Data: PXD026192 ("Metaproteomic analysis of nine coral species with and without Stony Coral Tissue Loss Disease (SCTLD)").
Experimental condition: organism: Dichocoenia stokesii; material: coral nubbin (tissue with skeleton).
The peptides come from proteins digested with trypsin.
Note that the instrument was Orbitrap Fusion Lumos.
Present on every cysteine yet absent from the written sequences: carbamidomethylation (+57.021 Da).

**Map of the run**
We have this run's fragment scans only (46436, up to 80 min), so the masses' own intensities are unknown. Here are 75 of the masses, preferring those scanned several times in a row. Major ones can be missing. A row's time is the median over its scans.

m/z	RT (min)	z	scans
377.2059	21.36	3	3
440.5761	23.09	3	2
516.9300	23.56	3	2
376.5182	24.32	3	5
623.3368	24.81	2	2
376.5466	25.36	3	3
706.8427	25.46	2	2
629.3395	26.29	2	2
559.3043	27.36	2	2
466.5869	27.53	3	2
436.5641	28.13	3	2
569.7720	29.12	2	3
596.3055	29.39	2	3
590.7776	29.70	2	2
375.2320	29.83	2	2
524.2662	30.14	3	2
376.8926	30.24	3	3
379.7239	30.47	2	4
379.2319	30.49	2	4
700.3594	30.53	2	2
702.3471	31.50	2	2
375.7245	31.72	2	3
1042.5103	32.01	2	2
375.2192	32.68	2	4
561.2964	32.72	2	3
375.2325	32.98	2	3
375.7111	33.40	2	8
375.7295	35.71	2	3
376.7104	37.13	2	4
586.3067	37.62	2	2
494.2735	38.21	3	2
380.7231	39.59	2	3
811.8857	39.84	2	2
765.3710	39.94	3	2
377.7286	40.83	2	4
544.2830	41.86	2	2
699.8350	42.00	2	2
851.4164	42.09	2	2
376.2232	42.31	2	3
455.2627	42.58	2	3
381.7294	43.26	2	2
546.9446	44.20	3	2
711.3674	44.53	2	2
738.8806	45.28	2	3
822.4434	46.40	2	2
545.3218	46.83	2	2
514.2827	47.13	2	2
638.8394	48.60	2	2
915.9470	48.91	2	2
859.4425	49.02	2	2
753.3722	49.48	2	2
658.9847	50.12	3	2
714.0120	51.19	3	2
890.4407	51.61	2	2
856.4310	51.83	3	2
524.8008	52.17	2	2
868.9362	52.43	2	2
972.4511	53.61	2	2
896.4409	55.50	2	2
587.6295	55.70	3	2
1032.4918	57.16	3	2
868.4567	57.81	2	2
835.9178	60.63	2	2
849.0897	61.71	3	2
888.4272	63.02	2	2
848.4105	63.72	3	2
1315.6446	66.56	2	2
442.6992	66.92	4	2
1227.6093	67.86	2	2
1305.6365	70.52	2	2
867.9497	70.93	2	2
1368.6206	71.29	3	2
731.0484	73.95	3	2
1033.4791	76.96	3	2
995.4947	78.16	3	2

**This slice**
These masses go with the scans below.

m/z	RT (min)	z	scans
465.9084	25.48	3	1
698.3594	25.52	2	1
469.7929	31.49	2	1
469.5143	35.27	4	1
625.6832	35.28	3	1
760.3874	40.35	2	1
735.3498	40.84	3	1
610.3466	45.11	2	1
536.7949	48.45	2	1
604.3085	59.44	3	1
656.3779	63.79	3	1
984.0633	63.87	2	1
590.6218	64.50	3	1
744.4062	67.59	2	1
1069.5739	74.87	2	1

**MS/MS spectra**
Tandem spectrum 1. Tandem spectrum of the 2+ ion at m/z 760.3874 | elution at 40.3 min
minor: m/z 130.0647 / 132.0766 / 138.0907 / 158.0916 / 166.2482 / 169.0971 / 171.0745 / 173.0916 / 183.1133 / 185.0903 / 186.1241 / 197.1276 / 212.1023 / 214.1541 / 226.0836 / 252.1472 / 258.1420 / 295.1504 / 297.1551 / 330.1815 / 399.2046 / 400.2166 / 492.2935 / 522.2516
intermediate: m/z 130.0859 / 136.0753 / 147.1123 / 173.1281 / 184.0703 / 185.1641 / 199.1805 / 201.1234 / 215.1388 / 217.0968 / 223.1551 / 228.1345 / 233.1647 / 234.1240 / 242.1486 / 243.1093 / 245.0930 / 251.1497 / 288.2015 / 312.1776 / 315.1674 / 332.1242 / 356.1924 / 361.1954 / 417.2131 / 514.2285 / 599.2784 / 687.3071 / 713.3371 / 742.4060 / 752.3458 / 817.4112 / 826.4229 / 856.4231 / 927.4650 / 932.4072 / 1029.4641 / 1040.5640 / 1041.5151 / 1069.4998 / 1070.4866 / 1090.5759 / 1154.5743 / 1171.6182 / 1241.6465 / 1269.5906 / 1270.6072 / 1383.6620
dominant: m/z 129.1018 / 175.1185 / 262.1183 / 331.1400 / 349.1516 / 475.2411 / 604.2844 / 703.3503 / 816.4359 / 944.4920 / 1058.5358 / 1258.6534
Possible sequences: {"FNSLNQLVEYHR": 0.99}
Fragment annotation:
m/z 1058.5358: y8
m/z 175.1185: y1
m/z 703.3503: y5
m/z 816.4359: y6
m/z 604.2844: y4
m/z 262.1183: b2
m/z 944.4920: y7
m/z 1258.6534: y10
m/z 475.2411: y3
m/z 331.1400: b3-H2O
m/z 349.1516: b3
m/z 312.1776: y2
m/z 927.4650: y7-NH3
m/z 136.0753: Imm-Y
m/z 1171.6182: y9
m/z 173.1281: int(SL-CO)
m/z 1041.5151: y8-NH3
m/z 201.1234: int(SL)
m/z 243.1093: int(NQ)
m/z 245.0930: b2-NH3
m/z 242.1486: int(QL)
m/z 228.1345: int(LN)
m/z 315.1674: int(NSL)
m/z 356.1924: int(LNQ)
m/z 687.3071: b6-NH3
m/z 332.1242: b3-NH3
m/z 234.1240: a2
m/z 297.1551: int(NSL-H2O)
m/z 295.1504: y2-NH3
m/z 158.0916: y1-NH3
m/z 183.1133: int(SL-H2O)
m/z 214.1541: int(QL-CO)

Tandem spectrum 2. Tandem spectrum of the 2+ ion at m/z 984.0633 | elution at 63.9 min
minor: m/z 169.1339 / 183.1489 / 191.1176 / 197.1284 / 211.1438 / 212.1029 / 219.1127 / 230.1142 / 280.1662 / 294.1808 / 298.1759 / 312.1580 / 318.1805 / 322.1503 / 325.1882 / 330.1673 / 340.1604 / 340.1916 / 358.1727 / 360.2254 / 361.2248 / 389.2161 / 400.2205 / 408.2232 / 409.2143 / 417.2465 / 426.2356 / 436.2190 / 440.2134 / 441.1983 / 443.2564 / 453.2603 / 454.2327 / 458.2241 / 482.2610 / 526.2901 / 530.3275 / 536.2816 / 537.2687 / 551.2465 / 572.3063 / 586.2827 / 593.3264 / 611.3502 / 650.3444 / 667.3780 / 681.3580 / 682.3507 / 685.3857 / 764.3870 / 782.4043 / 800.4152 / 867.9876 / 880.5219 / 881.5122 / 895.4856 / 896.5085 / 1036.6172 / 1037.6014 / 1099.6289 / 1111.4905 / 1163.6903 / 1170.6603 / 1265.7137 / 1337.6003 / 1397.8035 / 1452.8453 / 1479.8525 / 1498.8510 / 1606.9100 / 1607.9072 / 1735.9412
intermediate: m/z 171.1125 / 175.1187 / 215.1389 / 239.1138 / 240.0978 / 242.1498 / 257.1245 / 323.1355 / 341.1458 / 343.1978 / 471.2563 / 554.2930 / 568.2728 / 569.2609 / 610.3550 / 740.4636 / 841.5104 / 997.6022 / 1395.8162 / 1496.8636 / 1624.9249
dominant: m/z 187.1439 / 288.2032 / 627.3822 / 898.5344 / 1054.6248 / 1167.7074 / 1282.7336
Possible sequences: {"TIQQTIDLGVGTIPLEIR": 0.99}
Fragment annotation:
m/z 1054.6248: y10
m/z 627.3822: y5
m/z 898.5344: y8
m/z 1282.7336: y12
m/z 1167.7074: y11
m/z 288.2032: y2
m/z 187.1439: a2
m/z 1395.8162: y13
m/z 1496.8636: y14
m/z 997.6022: y9
m/z 257.1245: int(QQ)
m/z 175.1187: y1
m/z 610.3550: y5-NH3
m/z 242.1498: int(IQ)
m/z 343.1978: b3
m/z 215.1389: b2
m/z 841.5104: y7
m/z 1624.9249: y15
m/z 740.4636: y6
m/z 171.1125: int(LG)
m/z 554.2930: b5-H2O
m/z 471.2563: b4
m/z 340.1604: int(QQT-H2O)
m/z 1607.9072: y15-NH3
m/z 458.2241: int(QTID)
m/z 330.1673: int(TID)
m/z 454.2327: b4-NH3
m/z 358.1727: int(QQT)
m/z 325.1882: b3-H2O
m/z 572.3063: b5
m/z 867.9876: y16-H2O++
m/z 782.4043: b7-H2O
m/z 211.1438: int(IP)
m/z 800.4152: b7
m/z 417.2465: y3
m/z 1037.6014: y10-NH3
m/z 212.1029: int(QT-H2O)
m/z 197.1284: b2-H2O
m/z 230.1142: int(QT)
m/z 1036.6172: y10-H2O
m/z 1265.7137: y12-NH3
m/z 183.1489: int(IP-CO)
m/z 667.3780: b6-H2O
m/z 1606.9100: y15-H2O
m/z 895.4856: b8-H2O
m/z 1479.8525: y14-NH3
m/z 530.3275: y4
m/z 400.2205: y3-NH3
m/z 880.5219: y8-H2O
m/z 1735.9412: y16-NH3
m/z 685.3857: b6
m/z 881.5122: y8-NH3

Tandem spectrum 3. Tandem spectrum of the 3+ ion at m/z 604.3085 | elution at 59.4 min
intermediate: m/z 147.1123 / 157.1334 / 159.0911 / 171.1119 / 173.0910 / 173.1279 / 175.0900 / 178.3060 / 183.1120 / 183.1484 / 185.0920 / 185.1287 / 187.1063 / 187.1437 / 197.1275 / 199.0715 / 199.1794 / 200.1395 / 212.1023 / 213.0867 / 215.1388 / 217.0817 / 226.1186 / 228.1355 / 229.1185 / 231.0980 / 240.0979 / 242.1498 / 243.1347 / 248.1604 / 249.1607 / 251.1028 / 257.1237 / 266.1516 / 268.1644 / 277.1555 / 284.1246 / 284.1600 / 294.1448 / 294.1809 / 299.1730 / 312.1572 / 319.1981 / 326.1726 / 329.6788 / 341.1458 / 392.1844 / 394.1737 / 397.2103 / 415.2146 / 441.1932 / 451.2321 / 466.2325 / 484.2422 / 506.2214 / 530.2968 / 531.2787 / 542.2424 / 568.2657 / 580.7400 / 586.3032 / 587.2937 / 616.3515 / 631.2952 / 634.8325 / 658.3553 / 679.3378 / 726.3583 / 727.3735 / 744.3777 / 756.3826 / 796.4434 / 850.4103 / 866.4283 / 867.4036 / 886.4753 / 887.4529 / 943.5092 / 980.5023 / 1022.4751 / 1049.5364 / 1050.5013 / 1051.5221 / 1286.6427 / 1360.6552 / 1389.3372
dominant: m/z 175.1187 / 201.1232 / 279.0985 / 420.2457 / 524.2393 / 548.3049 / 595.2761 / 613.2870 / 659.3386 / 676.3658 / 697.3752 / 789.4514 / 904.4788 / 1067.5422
Possible sequences: {"ESLETALYDLQQTATK": 0.99}
Fragment annotation:
m/z 904.4788: y8
m/z 676.3658: y6
m/z 201.1232: int(SL)
m/z 1067.5422: y9
m/z 548.3049: y5
m/z 659.3386: y6-NH3
m/z 789.4514: y7
m/z 420.2457: y4
m/z 613.2870: b6-H2O
m/z 279.0985: int(YD)
m/z 658.3553: y6-H2O
m/z 229.1185: int(DL)
m/z 248.1604: y2
m/z 319.1981: y3
m/z 531.2787: y5-NH3
m/z 631.2952: b6
m/z 147.1123: y1
m/z 249.1607: int(LY-CO)
m/z 312.1572: b3-H2O
m/z 157.1334: int(AL-CO)
m/z 243.1347: int(LE)
m/z 392.1844: int(LYD)
m/z 744.3777: b7
m/z 217.0817: b2
m/z 213.0867: int(ET-H2O)
m/z 530.2968: y5-H2O
m/z 542.2424: b5-H2O
m/z 185.1287: int(AL)
m/z 726.3583: b7-H2O
m/z 173.0910: int(TA)
m/z 173.1279: int(SL-CO)
m/z 887.4529: y8-NH3
m/z 886.4753: y8-H2O
m/z 257.1237: int(QQ)
m/z 1050.5013: y9-NH3
m/z 1049.5364: y9-H2O
m/z 329.6788: y6-H2O++
m/z 215.1388: int(LE-CO)
m/z 183.1120: int(SL-H2O)
m/z 199.0715: b2-H2O
m/z 277.1555: int(LY)
m/z 1022.4751: b9
m/z 242.1498: int(LQ)
m/z 251.1028: int(YD-CO)
m/z 441.1932: b4-H2O
m/z 231.0980: int(ET)

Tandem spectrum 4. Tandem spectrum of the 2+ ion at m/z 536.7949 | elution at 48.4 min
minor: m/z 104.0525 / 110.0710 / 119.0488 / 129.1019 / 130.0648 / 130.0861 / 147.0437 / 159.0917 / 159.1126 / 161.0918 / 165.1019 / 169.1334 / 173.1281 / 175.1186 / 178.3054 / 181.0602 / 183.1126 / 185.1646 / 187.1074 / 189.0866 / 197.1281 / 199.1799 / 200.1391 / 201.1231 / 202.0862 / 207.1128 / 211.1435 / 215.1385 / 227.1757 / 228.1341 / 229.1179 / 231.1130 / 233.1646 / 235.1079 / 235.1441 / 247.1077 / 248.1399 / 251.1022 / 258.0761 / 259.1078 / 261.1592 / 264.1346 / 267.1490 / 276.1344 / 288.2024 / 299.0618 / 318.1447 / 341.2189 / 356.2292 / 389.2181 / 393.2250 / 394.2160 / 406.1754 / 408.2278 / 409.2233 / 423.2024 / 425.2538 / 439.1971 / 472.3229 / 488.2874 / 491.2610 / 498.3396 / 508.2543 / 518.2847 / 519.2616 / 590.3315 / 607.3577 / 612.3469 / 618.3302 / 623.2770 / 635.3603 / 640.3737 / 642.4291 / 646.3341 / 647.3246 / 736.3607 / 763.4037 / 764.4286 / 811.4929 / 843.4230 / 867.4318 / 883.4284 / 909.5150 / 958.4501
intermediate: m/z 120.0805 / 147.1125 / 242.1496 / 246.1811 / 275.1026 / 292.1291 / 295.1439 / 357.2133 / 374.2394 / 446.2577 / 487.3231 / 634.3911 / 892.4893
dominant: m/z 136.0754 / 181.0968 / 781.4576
Possible sequences: {"YQFFLQVK": 0.99}
Fragment annotation:
m/z 136.0754: Imm-Y
m/z 781.4576: y6
m/z 120.0805: Imm-F
m/z 292.1291: b2
m/z 892.4893: y7-NH3
m/z 634.3911: y5
m/z 487.3231: y4
m/z 295.1439: int(FF)
m/z 275.1026: b2-NH3
m/z 374.2394: y3
m/z 242.1496: int(LQ)
m/z 357.2133: y3-NH3
m/z 147.1125: y1
m/z 246.1811: y2
m/z 389.2181: int(FLQ)
m/z 129.1019: y1-H2O
m/z 408.2278: int(FFL)
m/z 356.2292: y3-H2O
m/z 267.1490: int(FF-CO)
m/z 909.5150: y7
m/z 130.0861: y1-NH3
m/z 233.1646: int(FL-CO)
m/z 261.1592: int(FL)
m/z 439.1971: b3
m/z 264.1346: a2
m/z 423.2024: int(QFF)
m/z 228.1341: int(QV)
m/z 276.1344: int(QF)
m/z 341.2189: int(LQV)
m/z 200.1391: int(QV-CO)
m/z 488.2874: int(FLQV)
m/z 764.4286: y6-NH3
m/z 248.1399: int(QF-CO)

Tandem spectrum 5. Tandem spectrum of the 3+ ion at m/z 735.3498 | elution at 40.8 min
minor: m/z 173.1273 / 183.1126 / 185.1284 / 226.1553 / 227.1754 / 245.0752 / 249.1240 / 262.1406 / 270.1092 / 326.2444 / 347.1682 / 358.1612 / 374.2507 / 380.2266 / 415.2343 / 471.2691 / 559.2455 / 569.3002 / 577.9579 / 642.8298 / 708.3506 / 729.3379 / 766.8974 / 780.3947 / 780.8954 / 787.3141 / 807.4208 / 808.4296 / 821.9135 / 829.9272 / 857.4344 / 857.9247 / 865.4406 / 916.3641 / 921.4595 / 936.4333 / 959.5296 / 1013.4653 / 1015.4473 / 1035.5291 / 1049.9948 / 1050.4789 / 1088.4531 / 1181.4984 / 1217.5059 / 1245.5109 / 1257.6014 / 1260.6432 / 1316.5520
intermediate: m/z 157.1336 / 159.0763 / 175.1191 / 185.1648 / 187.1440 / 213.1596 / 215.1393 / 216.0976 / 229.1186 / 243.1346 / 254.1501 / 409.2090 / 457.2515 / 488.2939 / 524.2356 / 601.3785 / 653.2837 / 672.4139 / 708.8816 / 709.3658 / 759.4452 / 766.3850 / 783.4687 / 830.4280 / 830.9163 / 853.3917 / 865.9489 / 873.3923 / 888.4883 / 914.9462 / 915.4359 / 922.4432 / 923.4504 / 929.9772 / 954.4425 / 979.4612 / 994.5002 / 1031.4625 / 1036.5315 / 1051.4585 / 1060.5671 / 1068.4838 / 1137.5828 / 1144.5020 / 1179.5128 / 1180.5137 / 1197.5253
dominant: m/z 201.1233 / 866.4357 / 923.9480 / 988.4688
Possible sequences: {"DLEDAEDRAETAESALNKAR": 0.99}
Fragment annotation:
m/z 201.1233: a2
m/z 988.4688: y18++
m/z 923.9480: y17++
m/z 866.4357: y16++
m/z 979.4612: y18-H2O++
m/z 759.4452: y7
m/z 229.1186: b2
m/z 830.9163: y15++
m/z 175.1191: y1
m/z 708.8816: y13++
m/z 215.1393: int(LE-CO)
m/z 888.4883: y8
m/z 488.2939: y4
m/z 601.3785: y5
m/z 672.4139: y6
m/z 243.1346: int(LE)
m/z 915.4359: y17-NH3++
m/z 914.9462: y17-H2O++
m/z 1060.5671: y10
m/z 157.1336: int(AL-CO)
m/z 959.5296: y9
m/z 185.1284: int(AL)
m/z 1316.5520: b12
m/z 380.2266: y7++
m/z 358.1612: b3
m/z 857.4344: y16-H2O++
m/z 821.9135: y15-H2O++
m/z 471.2691: y4-NH3
m/z 1260.6432: y12
m/z 857.9247: y16-NH3++
m/z 1245.5109: b11
m/z 374.2507: y3
m/z 245.0752: int(ED)
Likely co-fragmented peptide: GTIENTSLEDFDK (2+), giving b2 159.0763, y2 262.1406, y3 409.2090, y4 524.2356, y7 853.3917, y8 954.4425, y9 1068.4838, y10 1197.5253

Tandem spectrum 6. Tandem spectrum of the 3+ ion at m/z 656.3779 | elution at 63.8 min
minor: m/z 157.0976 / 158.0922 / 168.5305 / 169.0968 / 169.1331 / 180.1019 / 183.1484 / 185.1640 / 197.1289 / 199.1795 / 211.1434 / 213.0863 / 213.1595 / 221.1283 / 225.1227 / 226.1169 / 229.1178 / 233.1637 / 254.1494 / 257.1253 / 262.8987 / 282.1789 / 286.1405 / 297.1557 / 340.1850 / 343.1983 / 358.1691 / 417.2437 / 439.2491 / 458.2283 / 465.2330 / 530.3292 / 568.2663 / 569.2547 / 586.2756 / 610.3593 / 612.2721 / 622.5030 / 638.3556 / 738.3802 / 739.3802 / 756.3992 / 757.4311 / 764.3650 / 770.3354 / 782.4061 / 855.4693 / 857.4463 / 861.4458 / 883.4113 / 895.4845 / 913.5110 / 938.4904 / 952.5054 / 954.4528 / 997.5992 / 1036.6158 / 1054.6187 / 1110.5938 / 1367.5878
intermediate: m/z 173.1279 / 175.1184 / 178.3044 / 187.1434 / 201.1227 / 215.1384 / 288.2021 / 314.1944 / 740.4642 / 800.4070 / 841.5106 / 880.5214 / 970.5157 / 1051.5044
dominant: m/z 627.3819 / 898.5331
The same neutral mass as scan 2, at another charge and at about the same time. The peaks in common include scan 2's y3, y4, y5, y6, y7, y8, y9 and y10.
Possible sequences: {"TIQQTIDLGVGTIPLEIR": 0.99}
Fragment annotation:
m/z 627.3819: y5
m/z 898.5331: y8
m/z 187.1434: a2
m/z 314.1944: y5++
m/z 970.5157: b9
m/z 175.1184: y1
m/z 288.2021: y2
m/z 201.1227: int(ID-CO)
m/z 841.5106: y7
m/z 215.1384: b2
m/z 880.5214: y8-H2O
m/z 740.4642: y6
m/z 800.4070: b7
m/z 952.5054: b9-H2O
m/z 1036.6158: y10-H2O
m/z 183.1484: int(IP-CO)
m/z 1054.6187: y10
m/z 257.1253: int(QQ)
m/z 610.3593: y5-NH3
m/z 340.1850: int(PLE)
m/z 530.3292: y4
m/z 782.4061: b7-H2O
m/z 211.1434: int(IP)
m/z 417.2437: y3
m/z 343.1983: b3
m/z 997.5992: y9
m/z 229.1178: int(ID)
m/z 197.1289: b2-H2O
m/z 895.4845: b8-H2O
m/z 158.0922: y1-NH3
m/z 358.1691: int(QQT)
m/z 286.1405: int(DLG)
m/z 157.0976: int(GV)

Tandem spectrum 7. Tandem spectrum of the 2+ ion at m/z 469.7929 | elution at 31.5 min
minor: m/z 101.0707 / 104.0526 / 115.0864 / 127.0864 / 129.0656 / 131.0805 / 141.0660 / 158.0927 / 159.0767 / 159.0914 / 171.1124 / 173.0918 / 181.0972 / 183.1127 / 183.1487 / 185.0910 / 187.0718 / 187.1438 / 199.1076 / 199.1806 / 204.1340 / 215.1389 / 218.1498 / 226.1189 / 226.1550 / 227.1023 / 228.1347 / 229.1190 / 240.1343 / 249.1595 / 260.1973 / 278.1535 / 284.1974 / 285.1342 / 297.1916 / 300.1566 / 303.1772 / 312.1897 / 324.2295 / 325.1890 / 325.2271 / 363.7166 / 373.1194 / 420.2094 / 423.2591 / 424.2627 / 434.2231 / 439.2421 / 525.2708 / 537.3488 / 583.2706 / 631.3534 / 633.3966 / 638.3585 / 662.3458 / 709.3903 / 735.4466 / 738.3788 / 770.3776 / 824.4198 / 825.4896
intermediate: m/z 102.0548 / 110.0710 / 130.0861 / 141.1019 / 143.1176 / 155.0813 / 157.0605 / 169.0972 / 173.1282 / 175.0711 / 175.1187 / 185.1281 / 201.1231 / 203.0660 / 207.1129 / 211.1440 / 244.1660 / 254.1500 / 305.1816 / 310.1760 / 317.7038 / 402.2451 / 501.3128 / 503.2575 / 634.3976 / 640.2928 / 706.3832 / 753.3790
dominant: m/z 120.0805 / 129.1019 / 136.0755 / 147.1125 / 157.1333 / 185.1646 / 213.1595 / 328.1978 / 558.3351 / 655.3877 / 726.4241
Possible sequences: {"LVAPGVVGAR": 0.99}
Fragment annotation:
m/z 655.3877: y7
m/z 328.1978: y7++
m/z 726.4241: y8
m/z 185.1646: a2
m/z 213.1595: b2
m/z 558.3351: y6
m/z 175.1187: y1
m/z 402.2451: y4
m/z 254.1500: int(PGV)
m/z 501.3128: y5
m/z 303.1772: y3
m/z 825.4896: y9
m/z 226.1189: int(APG)
m/z 284.1974: b3
m/z 158.0927: y1-NH3
m/z 363.7166: y8++
m/z 228.1347: int(VGA)
m/z 638.3585: y7-NH3
m/z 325.1890: int(VAPG)

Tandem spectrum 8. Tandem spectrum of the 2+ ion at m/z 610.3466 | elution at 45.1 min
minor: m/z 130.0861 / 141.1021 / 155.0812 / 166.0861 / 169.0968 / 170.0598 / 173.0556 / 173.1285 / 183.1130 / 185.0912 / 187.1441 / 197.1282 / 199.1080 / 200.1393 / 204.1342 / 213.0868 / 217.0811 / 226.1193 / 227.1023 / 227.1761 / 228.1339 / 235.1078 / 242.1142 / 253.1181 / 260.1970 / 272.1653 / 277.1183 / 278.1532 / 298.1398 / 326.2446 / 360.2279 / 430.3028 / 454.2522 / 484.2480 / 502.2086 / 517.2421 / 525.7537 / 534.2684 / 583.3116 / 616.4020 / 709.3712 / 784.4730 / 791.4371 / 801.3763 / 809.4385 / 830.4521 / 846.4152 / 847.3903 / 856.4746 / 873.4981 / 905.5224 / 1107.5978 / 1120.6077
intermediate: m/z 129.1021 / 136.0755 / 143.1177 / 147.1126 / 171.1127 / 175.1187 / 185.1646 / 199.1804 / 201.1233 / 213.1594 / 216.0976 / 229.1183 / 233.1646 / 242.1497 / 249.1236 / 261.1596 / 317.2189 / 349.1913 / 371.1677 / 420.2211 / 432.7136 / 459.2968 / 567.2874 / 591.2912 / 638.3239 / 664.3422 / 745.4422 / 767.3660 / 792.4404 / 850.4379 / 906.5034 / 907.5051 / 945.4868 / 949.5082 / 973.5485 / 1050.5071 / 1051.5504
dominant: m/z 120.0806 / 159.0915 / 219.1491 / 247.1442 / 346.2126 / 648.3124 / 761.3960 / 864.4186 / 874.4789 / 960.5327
Possible sequences: {"VFVIIGGGGAAMK": 0.99}
Fragment annotation:
m/z 247.1442: b2
m/z 120.0806: Imm-F
m/z 648.3124: y8
m/z 761.3960: y9
m/z 219.1491: a2
m/z 346.2126: b3
m/z 874.4789: y10
m/z 129.1021: y1-H2O
m/z 973.5485: y11
m/z 147.1126: y1
m/z 591.2912: y7
m/z 349.1913: y3
m/z 459.2968: b4
m/z 360.2279: int(FVI)
m/z 130.0861: y1-NH3
m/z 278.1532: y2
m/z 228.1339: int(IGG)
m/z 1120.6077: y12
m/z 326.2446: int(VII)
m/z 534.2684: y6
m/z 517.2421: y6-NH3

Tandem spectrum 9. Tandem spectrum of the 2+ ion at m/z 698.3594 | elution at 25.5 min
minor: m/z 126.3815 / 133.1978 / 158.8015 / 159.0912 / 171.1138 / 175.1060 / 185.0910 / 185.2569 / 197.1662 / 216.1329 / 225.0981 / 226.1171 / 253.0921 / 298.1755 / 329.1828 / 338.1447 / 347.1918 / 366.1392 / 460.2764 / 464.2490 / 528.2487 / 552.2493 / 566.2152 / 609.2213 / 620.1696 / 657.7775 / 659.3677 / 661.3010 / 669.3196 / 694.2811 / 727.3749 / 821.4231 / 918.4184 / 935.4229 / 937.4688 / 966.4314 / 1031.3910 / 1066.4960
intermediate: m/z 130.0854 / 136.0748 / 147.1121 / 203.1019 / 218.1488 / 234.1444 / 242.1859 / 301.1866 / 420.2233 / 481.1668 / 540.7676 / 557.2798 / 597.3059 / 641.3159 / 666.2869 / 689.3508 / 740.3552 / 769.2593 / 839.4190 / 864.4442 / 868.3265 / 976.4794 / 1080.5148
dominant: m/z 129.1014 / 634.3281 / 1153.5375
Possible sequences: {"TTISEHAVHWSK": 0.90}
Fragment annotation:
m/z 129.1014: y1-H2O
m/z 147.1121: y1
m/z 1080.5148: y9
m/z 203.1019: b2
m/z 557.2798: y4
m/z 540.7676: y9++
m/z 420.2233: y3
m/z 130.0854: y1-NH3
m/z 864.4442: y7
m/z 234.1444: y2
m/z 839.4190: b8
m/z 740.3552: b7
m/z 976.4794: b9
m/z 597.3059: y10++
m/z 689.3508: parent-H2O++
m/z 159.0912: Imm-W
m/z 175.1060: a2
m/z 298.1755: b3-H2O
m/z 185.0910: b2-H2O
m/z 338.1447: int(EHA)
m/z 821.4231: b8-H2O
m/z 216.1329: y2-H2O
m/z 669.3196: b6

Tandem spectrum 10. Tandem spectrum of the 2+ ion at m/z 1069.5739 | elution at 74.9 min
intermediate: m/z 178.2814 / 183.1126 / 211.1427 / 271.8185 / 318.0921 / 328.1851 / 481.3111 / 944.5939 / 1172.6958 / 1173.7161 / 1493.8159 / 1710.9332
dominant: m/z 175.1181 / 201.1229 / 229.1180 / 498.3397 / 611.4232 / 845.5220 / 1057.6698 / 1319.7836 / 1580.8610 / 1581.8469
Possible sequences: {"DIVTESSSFDLVSFIPLLR": 0.99}
Fragment annotation:
m/z 498.3397: y4
m/z 229.1180: b2
m/z 201.1229: a2
m/z 845.5220: y7
m/z 1057.6698: y9
m/z 175.1181: y1
m/z 1580.8610: y14
m/z 1319.7836: y11
m/z 611.4232: y5
m/z 1172.6958: y10
m/z 481.3111: y4-NH3
m/z 944.5939: y8
m/z 328.1851: b3
m/z 1493.8159: y13
m/z 211.1427: int(IP)

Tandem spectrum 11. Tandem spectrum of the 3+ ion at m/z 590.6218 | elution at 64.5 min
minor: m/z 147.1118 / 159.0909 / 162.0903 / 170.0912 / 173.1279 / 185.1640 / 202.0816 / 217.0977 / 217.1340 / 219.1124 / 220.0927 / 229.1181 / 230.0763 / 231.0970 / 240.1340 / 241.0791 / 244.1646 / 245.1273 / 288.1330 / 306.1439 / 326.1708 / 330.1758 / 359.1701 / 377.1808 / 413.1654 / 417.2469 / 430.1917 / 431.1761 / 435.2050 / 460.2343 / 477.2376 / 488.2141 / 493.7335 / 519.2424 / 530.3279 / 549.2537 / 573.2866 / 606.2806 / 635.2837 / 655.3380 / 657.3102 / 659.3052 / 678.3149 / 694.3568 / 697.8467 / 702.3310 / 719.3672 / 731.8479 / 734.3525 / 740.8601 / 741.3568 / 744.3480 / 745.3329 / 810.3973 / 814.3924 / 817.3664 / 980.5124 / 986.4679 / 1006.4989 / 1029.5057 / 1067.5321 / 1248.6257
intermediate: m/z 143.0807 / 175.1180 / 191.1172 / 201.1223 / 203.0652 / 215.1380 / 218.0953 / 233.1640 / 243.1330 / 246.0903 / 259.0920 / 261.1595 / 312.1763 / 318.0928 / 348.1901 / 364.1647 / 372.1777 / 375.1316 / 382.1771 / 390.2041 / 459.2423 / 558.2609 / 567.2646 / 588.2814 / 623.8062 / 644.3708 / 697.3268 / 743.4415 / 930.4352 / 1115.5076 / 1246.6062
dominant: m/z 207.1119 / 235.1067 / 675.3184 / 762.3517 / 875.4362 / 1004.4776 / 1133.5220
Possible sequences: {"AAFSFLEELSSEFHR": 0.99}
Fragment annotation:
m/z 762.3517: y6
m/z 1133.5220: y9
m/z 1004.4776: y8
m/z 875.4362: y7
m/z 675.3184: y5
m/z 207.1119: int(FS-CO)
m/z 235.1067: int(FS)
m/z 175.1180: y1
m/z 1246.6062: y10
m/z 233.1640: int(FL-CO)
m/z 143.0807: b2
m/z 364.1647: int(FSF-H2O)
m/z 243.1330: int(LE)
m/z 459.2423: y3
m/z 372.1777: int(LEE)
m/z 261.1595: int(FL)
m/z 588.2814: y4
m/z 215.1380: int(LE-CO)
m/z 558.2609: y9-H2O++
m/z 623.8062: y10++
m/z 312.1763: y2
m/z 348.1901: int(SFL)
m/z 382.1771: int(FSF)
m/z 191.1172: int(AF-CO)
m/z 1115.5076: y9-H2O
m/z 390.2041: int(FLE)
m/z 201.1223: int(LS)
m/z 567.2646: y9++
m/z 259.0920: int(EE)
m/z 986.4679: y8-H2O
m/z 741.3568: y12++ M+1
m/z 740.8601: y12++
m/z 288.1330: int(AFS-H2O)
m/z 359.1701: b4-H2O
m/z 814.3924: y13++
m/z 217.0977: int(FS-H2O)
m/z 519.2424: int(FLEE)
m/z 173.1279: int(LS-CO)
m/z 219.1124: int(AF)
m/z 306.1439: int(AFS)
m/z 745.3329: y6-NH3
m/z 377.1808: b4
m/z 731.8479: y12-H2O++
m/z 493.7335: y8-H2O++
m/z 241.0791: int(EE-H2O)
m/z 231.0970: int(EE-CO)
m/z 744.3480: y6-H2O
m/z 657.3102: y5-H2O

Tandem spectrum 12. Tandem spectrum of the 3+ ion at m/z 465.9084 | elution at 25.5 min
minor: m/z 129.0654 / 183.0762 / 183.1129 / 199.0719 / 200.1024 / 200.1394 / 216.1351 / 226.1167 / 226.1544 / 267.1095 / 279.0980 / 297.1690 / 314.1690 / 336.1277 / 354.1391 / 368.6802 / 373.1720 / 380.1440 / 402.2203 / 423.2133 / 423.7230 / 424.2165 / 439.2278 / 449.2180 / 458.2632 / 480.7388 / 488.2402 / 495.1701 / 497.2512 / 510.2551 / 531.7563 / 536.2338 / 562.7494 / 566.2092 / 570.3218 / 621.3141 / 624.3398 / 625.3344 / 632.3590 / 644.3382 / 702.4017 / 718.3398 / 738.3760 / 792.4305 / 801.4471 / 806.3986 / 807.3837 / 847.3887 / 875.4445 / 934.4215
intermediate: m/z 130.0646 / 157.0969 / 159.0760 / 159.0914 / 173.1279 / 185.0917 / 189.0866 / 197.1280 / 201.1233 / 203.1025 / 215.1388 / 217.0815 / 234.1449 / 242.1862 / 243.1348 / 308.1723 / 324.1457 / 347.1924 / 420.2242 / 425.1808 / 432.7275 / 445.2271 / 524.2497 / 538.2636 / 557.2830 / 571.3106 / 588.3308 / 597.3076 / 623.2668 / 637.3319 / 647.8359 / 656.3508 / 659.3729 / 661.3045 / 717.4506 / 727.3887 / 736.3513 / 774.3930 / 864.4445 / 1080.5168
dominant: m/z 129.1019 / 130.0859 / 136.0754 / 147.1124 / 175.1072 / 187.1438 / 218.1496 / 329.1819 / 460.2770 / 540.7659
Same neutral mass as scan 9, at another charge and at about the same time. The peaks in common include that scan's y1, y2, y3, y4, y7, y9, y9++ and y10++.
Possible sequences: {"TTISEHAVHWSK": 0.90}
Fragment annotation:
m/z 129.1019: y1-H2O
m/z 130.0859: y1-NH3
m/z 175.1072: a2
m/z 147.1124: y1
m/z 540.7659: y9++
m/z 234.1449: y2
m/z 432.7275: y7++
m/z 597.3076: y10++
m/z 727.3887: y6
m/z 420.2242: y3
m/z 557.2830: y4
m/z 159.0914: Imm-W
m/z 203.1025: b2
m/z 864.4445: y7
m/z 1080.5168: y9
m/z 656.3508: y5
m/z 308.1723: int(HAV)
m/z 445.2271: int(HAVH)
m/z 185.0917: b2-H2O
m/z 647.8359: y11++
m/z 425.1808: int(SEHA)
m/z 216.1351: y2-H2O
m/z 531.7563: y9-H2O++
m/z 488.2402: y8-H2O++
m/z 497.2512: y8++
m/z 424.2165: y7-NH3++
m/z 423.7230: y7-H2O++
m/z 354.1391: int(SEH)
m/z 423.2133: int(VHW)
m/z 336.1277: int(SEH-H2O)

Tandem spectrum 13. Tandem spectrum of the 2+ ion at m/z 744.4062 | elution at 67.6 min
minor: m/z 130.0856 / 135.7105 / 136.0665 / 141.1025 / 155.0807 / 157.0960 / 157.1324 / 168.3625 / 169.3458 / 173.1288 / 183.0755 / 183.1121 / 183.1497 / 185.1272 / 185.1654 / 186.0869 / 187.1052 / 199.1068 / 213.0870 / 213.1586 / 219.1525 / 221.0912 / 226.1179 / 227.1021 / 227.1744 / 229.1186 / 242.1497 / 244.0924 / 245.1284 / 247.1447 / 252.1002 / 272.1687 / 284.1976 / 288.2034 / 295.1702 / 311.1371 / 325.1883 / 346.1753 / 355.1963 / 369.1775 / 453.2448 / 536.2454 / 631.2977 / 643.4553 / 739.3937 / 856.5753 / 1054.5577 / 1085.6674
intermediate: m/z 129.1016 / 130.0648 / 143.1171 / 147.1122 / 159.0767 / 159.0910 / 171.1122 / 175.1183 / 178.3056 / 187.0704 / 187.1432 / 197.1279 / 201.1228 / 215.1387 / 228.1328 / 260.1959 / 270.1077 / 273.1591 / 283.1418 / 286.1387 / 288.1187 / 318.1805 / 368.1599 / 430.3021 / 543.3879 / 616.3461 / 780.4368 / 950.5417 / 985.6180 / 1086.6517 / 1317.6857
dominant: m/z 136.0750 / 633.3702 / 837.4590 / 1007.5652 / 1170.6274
Possible sequences: {"VAFYGLGFPTFLR": 0.99}
Fragment annotation:
m/z 1007.5652: y9
m/z 837.4590: y7
m/z 1170.6274: y10
m/z 633.3702: y5
m/z 136.0750: Imm-Y
m/z 950.5417: y8
m/z 171.1122: b2
m/z 175.1183: y1
m/z 1317.6857: y11
m/z 780.4368: y6
m/z 283.1418: int(FY-CO)
m/z 143.1171: a2
m/z 318.1805: b3
m/z 368.1599: int(FYG)
m/z 616.3461: y5-NH3
m/z 228.1328: int(GLG)
m/z 245.1284: int(FP)
m/z 199.1068: int(PT)
m/z 288.2034: y2
m/z 311.1371: int(FY)
m/z 346.1753: int(FPT)
m/z 221.0912: int(YG)

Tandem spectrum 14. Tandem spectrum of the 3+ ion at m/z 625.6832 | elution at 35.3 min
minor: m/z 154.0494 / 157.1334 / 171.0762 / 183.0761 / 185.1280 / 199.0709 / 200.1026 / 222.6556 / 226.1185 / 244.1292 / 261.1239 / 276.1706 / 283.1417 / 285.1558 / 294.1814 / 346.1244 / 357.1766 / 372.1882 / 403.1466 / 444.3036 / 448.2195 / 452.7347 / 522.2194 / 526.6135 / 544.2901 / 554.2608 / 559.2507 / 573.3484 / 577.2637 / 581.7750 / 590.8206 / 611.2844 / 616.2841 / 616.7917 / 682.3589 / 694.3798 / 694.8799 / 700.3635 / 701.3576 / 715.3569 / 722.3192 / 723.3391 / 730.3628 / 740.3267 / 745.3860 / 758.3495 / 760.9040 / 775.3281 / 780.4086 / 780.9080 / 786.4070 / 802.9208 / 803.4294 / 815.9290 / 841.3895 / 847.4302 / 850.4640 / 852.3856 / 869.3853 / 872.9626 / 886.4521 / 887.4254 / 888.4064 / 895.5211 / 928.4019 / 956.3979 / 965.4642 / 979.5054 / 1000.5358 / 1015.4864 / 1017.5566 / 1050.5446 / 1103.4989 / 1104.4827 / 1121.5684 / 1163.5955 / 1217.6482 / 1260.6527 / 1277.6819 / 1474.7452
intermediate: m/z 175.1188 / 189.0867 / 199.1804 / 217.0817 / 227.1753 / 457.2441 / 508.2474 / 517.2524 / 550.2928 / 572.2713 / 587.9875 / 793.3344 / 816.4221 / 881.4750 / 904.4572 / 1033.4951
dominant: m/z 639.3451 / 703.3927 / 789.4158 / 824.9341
Possible sequences: {"ILAGDKPYITTEELRR": 0.99}
Fragment annotation:
m/z 824.9341: y14++
m/z 703.3927: y11++
m/z 639.3451: y10++
m/z 789.4158: y13++
m/z 199.1804: a2
m/z 550.2928: y14+++
m/z 881.4750: y15++
m/z 587.9875: y15+++
m/z 227.1753: b2
m/z 175.1188: y1
m/z 816.4221: y14-NH3++
m/z 1260.6527: y10-NH3
m/z 1277.6819: y10
m/z 760.9040: y12++
m/z 526.6135: y13+++
m/z 244.1292: int(DK)
m/z 815.9290: y14-H2O++
m/z 694.8799: y11-NH3++
m/z 803.4294: y6
m/z 157.1334: int(LA-CO)
m/z 590.8206: y9++
m/z 185.1280: int(LA)
m/z 261.1239: int(PY)
m/z 872.9626: y15-NH3++
m/z 444.3036: y3
m/z 372.1882: int(AGDK)
m/z 1163.5955: y9-NH3
m/z 573.3484: y4
m/z 222.6556: y3++
m/z 780.9080: y13-NH3++
m/z 786.4070: y6-NH3
m/z 1000.5358: y8-NH3
m/z 357.1766: int(LAGD)
m/z 780.4086: y13-H2O++

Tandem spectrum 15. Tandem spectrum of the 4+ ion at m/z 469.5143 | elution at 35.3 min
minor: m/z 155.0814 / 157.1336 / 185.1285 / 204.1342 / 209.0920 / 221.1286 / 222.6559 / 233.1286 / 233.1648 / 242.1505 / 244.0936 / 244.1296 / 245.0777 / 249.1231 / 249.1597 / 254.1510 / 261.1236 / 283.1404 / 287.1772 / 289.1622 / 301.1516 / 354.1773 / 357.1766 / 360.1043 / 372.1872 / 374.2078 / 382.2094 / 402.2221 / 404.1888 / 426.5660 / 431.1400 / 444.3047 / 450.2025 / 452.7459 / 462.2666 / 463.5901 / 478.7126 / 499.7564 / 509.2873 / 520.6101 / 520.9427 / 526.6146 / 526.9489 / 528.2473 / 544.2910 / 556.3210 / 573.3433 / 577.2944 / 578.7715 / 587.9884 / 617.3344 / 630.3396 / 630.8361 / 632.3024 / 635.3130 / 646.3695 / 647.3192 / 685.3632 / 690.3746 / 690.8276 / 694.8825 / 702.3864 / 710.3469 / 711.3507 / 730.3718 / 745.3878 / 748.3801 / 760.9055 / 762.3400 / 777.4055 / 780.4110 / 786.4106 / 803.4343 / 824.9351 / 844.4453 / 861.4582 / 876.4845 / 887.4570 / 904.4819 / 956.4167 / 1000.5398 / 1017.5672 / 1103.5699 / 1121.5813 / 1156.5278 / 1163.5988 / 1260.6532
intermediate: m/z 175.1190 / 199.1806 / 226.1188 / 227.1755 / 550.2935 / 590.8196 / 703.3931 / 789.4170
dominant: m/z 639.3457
Same neutral mass as scan 14, at another charge and at about the same time. Shared peaks include that scan's y10++, y11++, y12++, y13++, y13+++, y14++, y14+++ and y15+++.
Possible sequences: {"ILAGDKPYITTEELRR": 0.99}
Fragment annotation:
m/z 639.3457: y10++
m/z 199.1806: a2
m/z 550.2935: y14+++
m/z 703.3931: y11++
m/z 789.4170: y13++
m/z 590.8196: y9++
m/z 175.1190: y1
m/z 227.1755: b2
m/z 261.1236: int(PY)
m/z 526.9489: y13+++ M+1
m/z 824.9351: y14++
m/z 526.6146: y13+++
m/z 233.1286: int(PY-CO)
m/z 244.1296: int(DK)
m/z 509.2873: y8++
m/z 887.4570: y7-NH3
m/z 630.8361: y10-NH3++
m/z 157.1336: int(LA-CO)
m/z 587.9884: y15+++
m/z 452.7459: y7++
m/z 760.9055: y12++
m/z 904.4819: y7
m/z 1000.5398: y8-NH3
m/z 222.6559: y3++
m/z 786.4106: y6-NH3
m/z 185.1285: int(LA)
m/z 630.3396: y10-H2O++
m/z 685.3632: y5-NH3
m/z 426.5660: y10+++
m/z 287.1772: y4++
m/z 803.4343: y6
m/z 374.2078: int(PYI)
m/z 694.8825: y11-NH3++
m/z 1163.5988: y9-NH3
m/z 573.3433: y4
m/z 444.3047: y3
m/z 1017.5672: y8
m/z 244.0936: int(AGD)
m/z 780.4110: y13-H2O++
m/z 556.3210: y4-NH3
m/z 1260.6532: y10-NH3
m/z 702.3864: y5
m/z 301.1516: int(GDK)
m/z 402.2221: y6++
m/z 372.1872: int(AGDK)
m/z 242.1505: int(LAG)
m/z 357.1766: int(LAGD)

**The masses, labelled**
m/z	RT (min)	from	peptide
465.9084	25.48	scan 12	TTISEHAVHWSK
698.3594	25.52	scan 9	TTISEHAVHWSK
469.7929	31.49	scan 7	LVAPGVVGAR
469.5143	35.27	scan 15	ILAGDKPYITTEELRR
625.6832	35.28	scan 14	ILAGDKPYITTEELRR
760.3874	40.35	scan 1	FNSLNQLVEYHR
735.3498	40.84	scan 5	DLEDAEDRAETAESALNKAR
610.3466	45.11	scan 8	VFVIIGGGGAAMK
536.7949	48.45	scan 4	YQFFLQVK
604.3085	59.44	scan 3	ESLETALYDLQQTATK
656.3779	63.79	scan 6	TIQQTIDLGVGTIPLEIR
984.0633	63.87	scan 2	TIQQTIDLGVGTIPLEIR
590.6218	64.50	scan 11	AAFSFLEELSSEFHR
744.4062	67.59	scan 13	VAFYGLGFPTFLR
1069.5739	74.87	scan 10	DIVTESSSFDLVSFIPLLR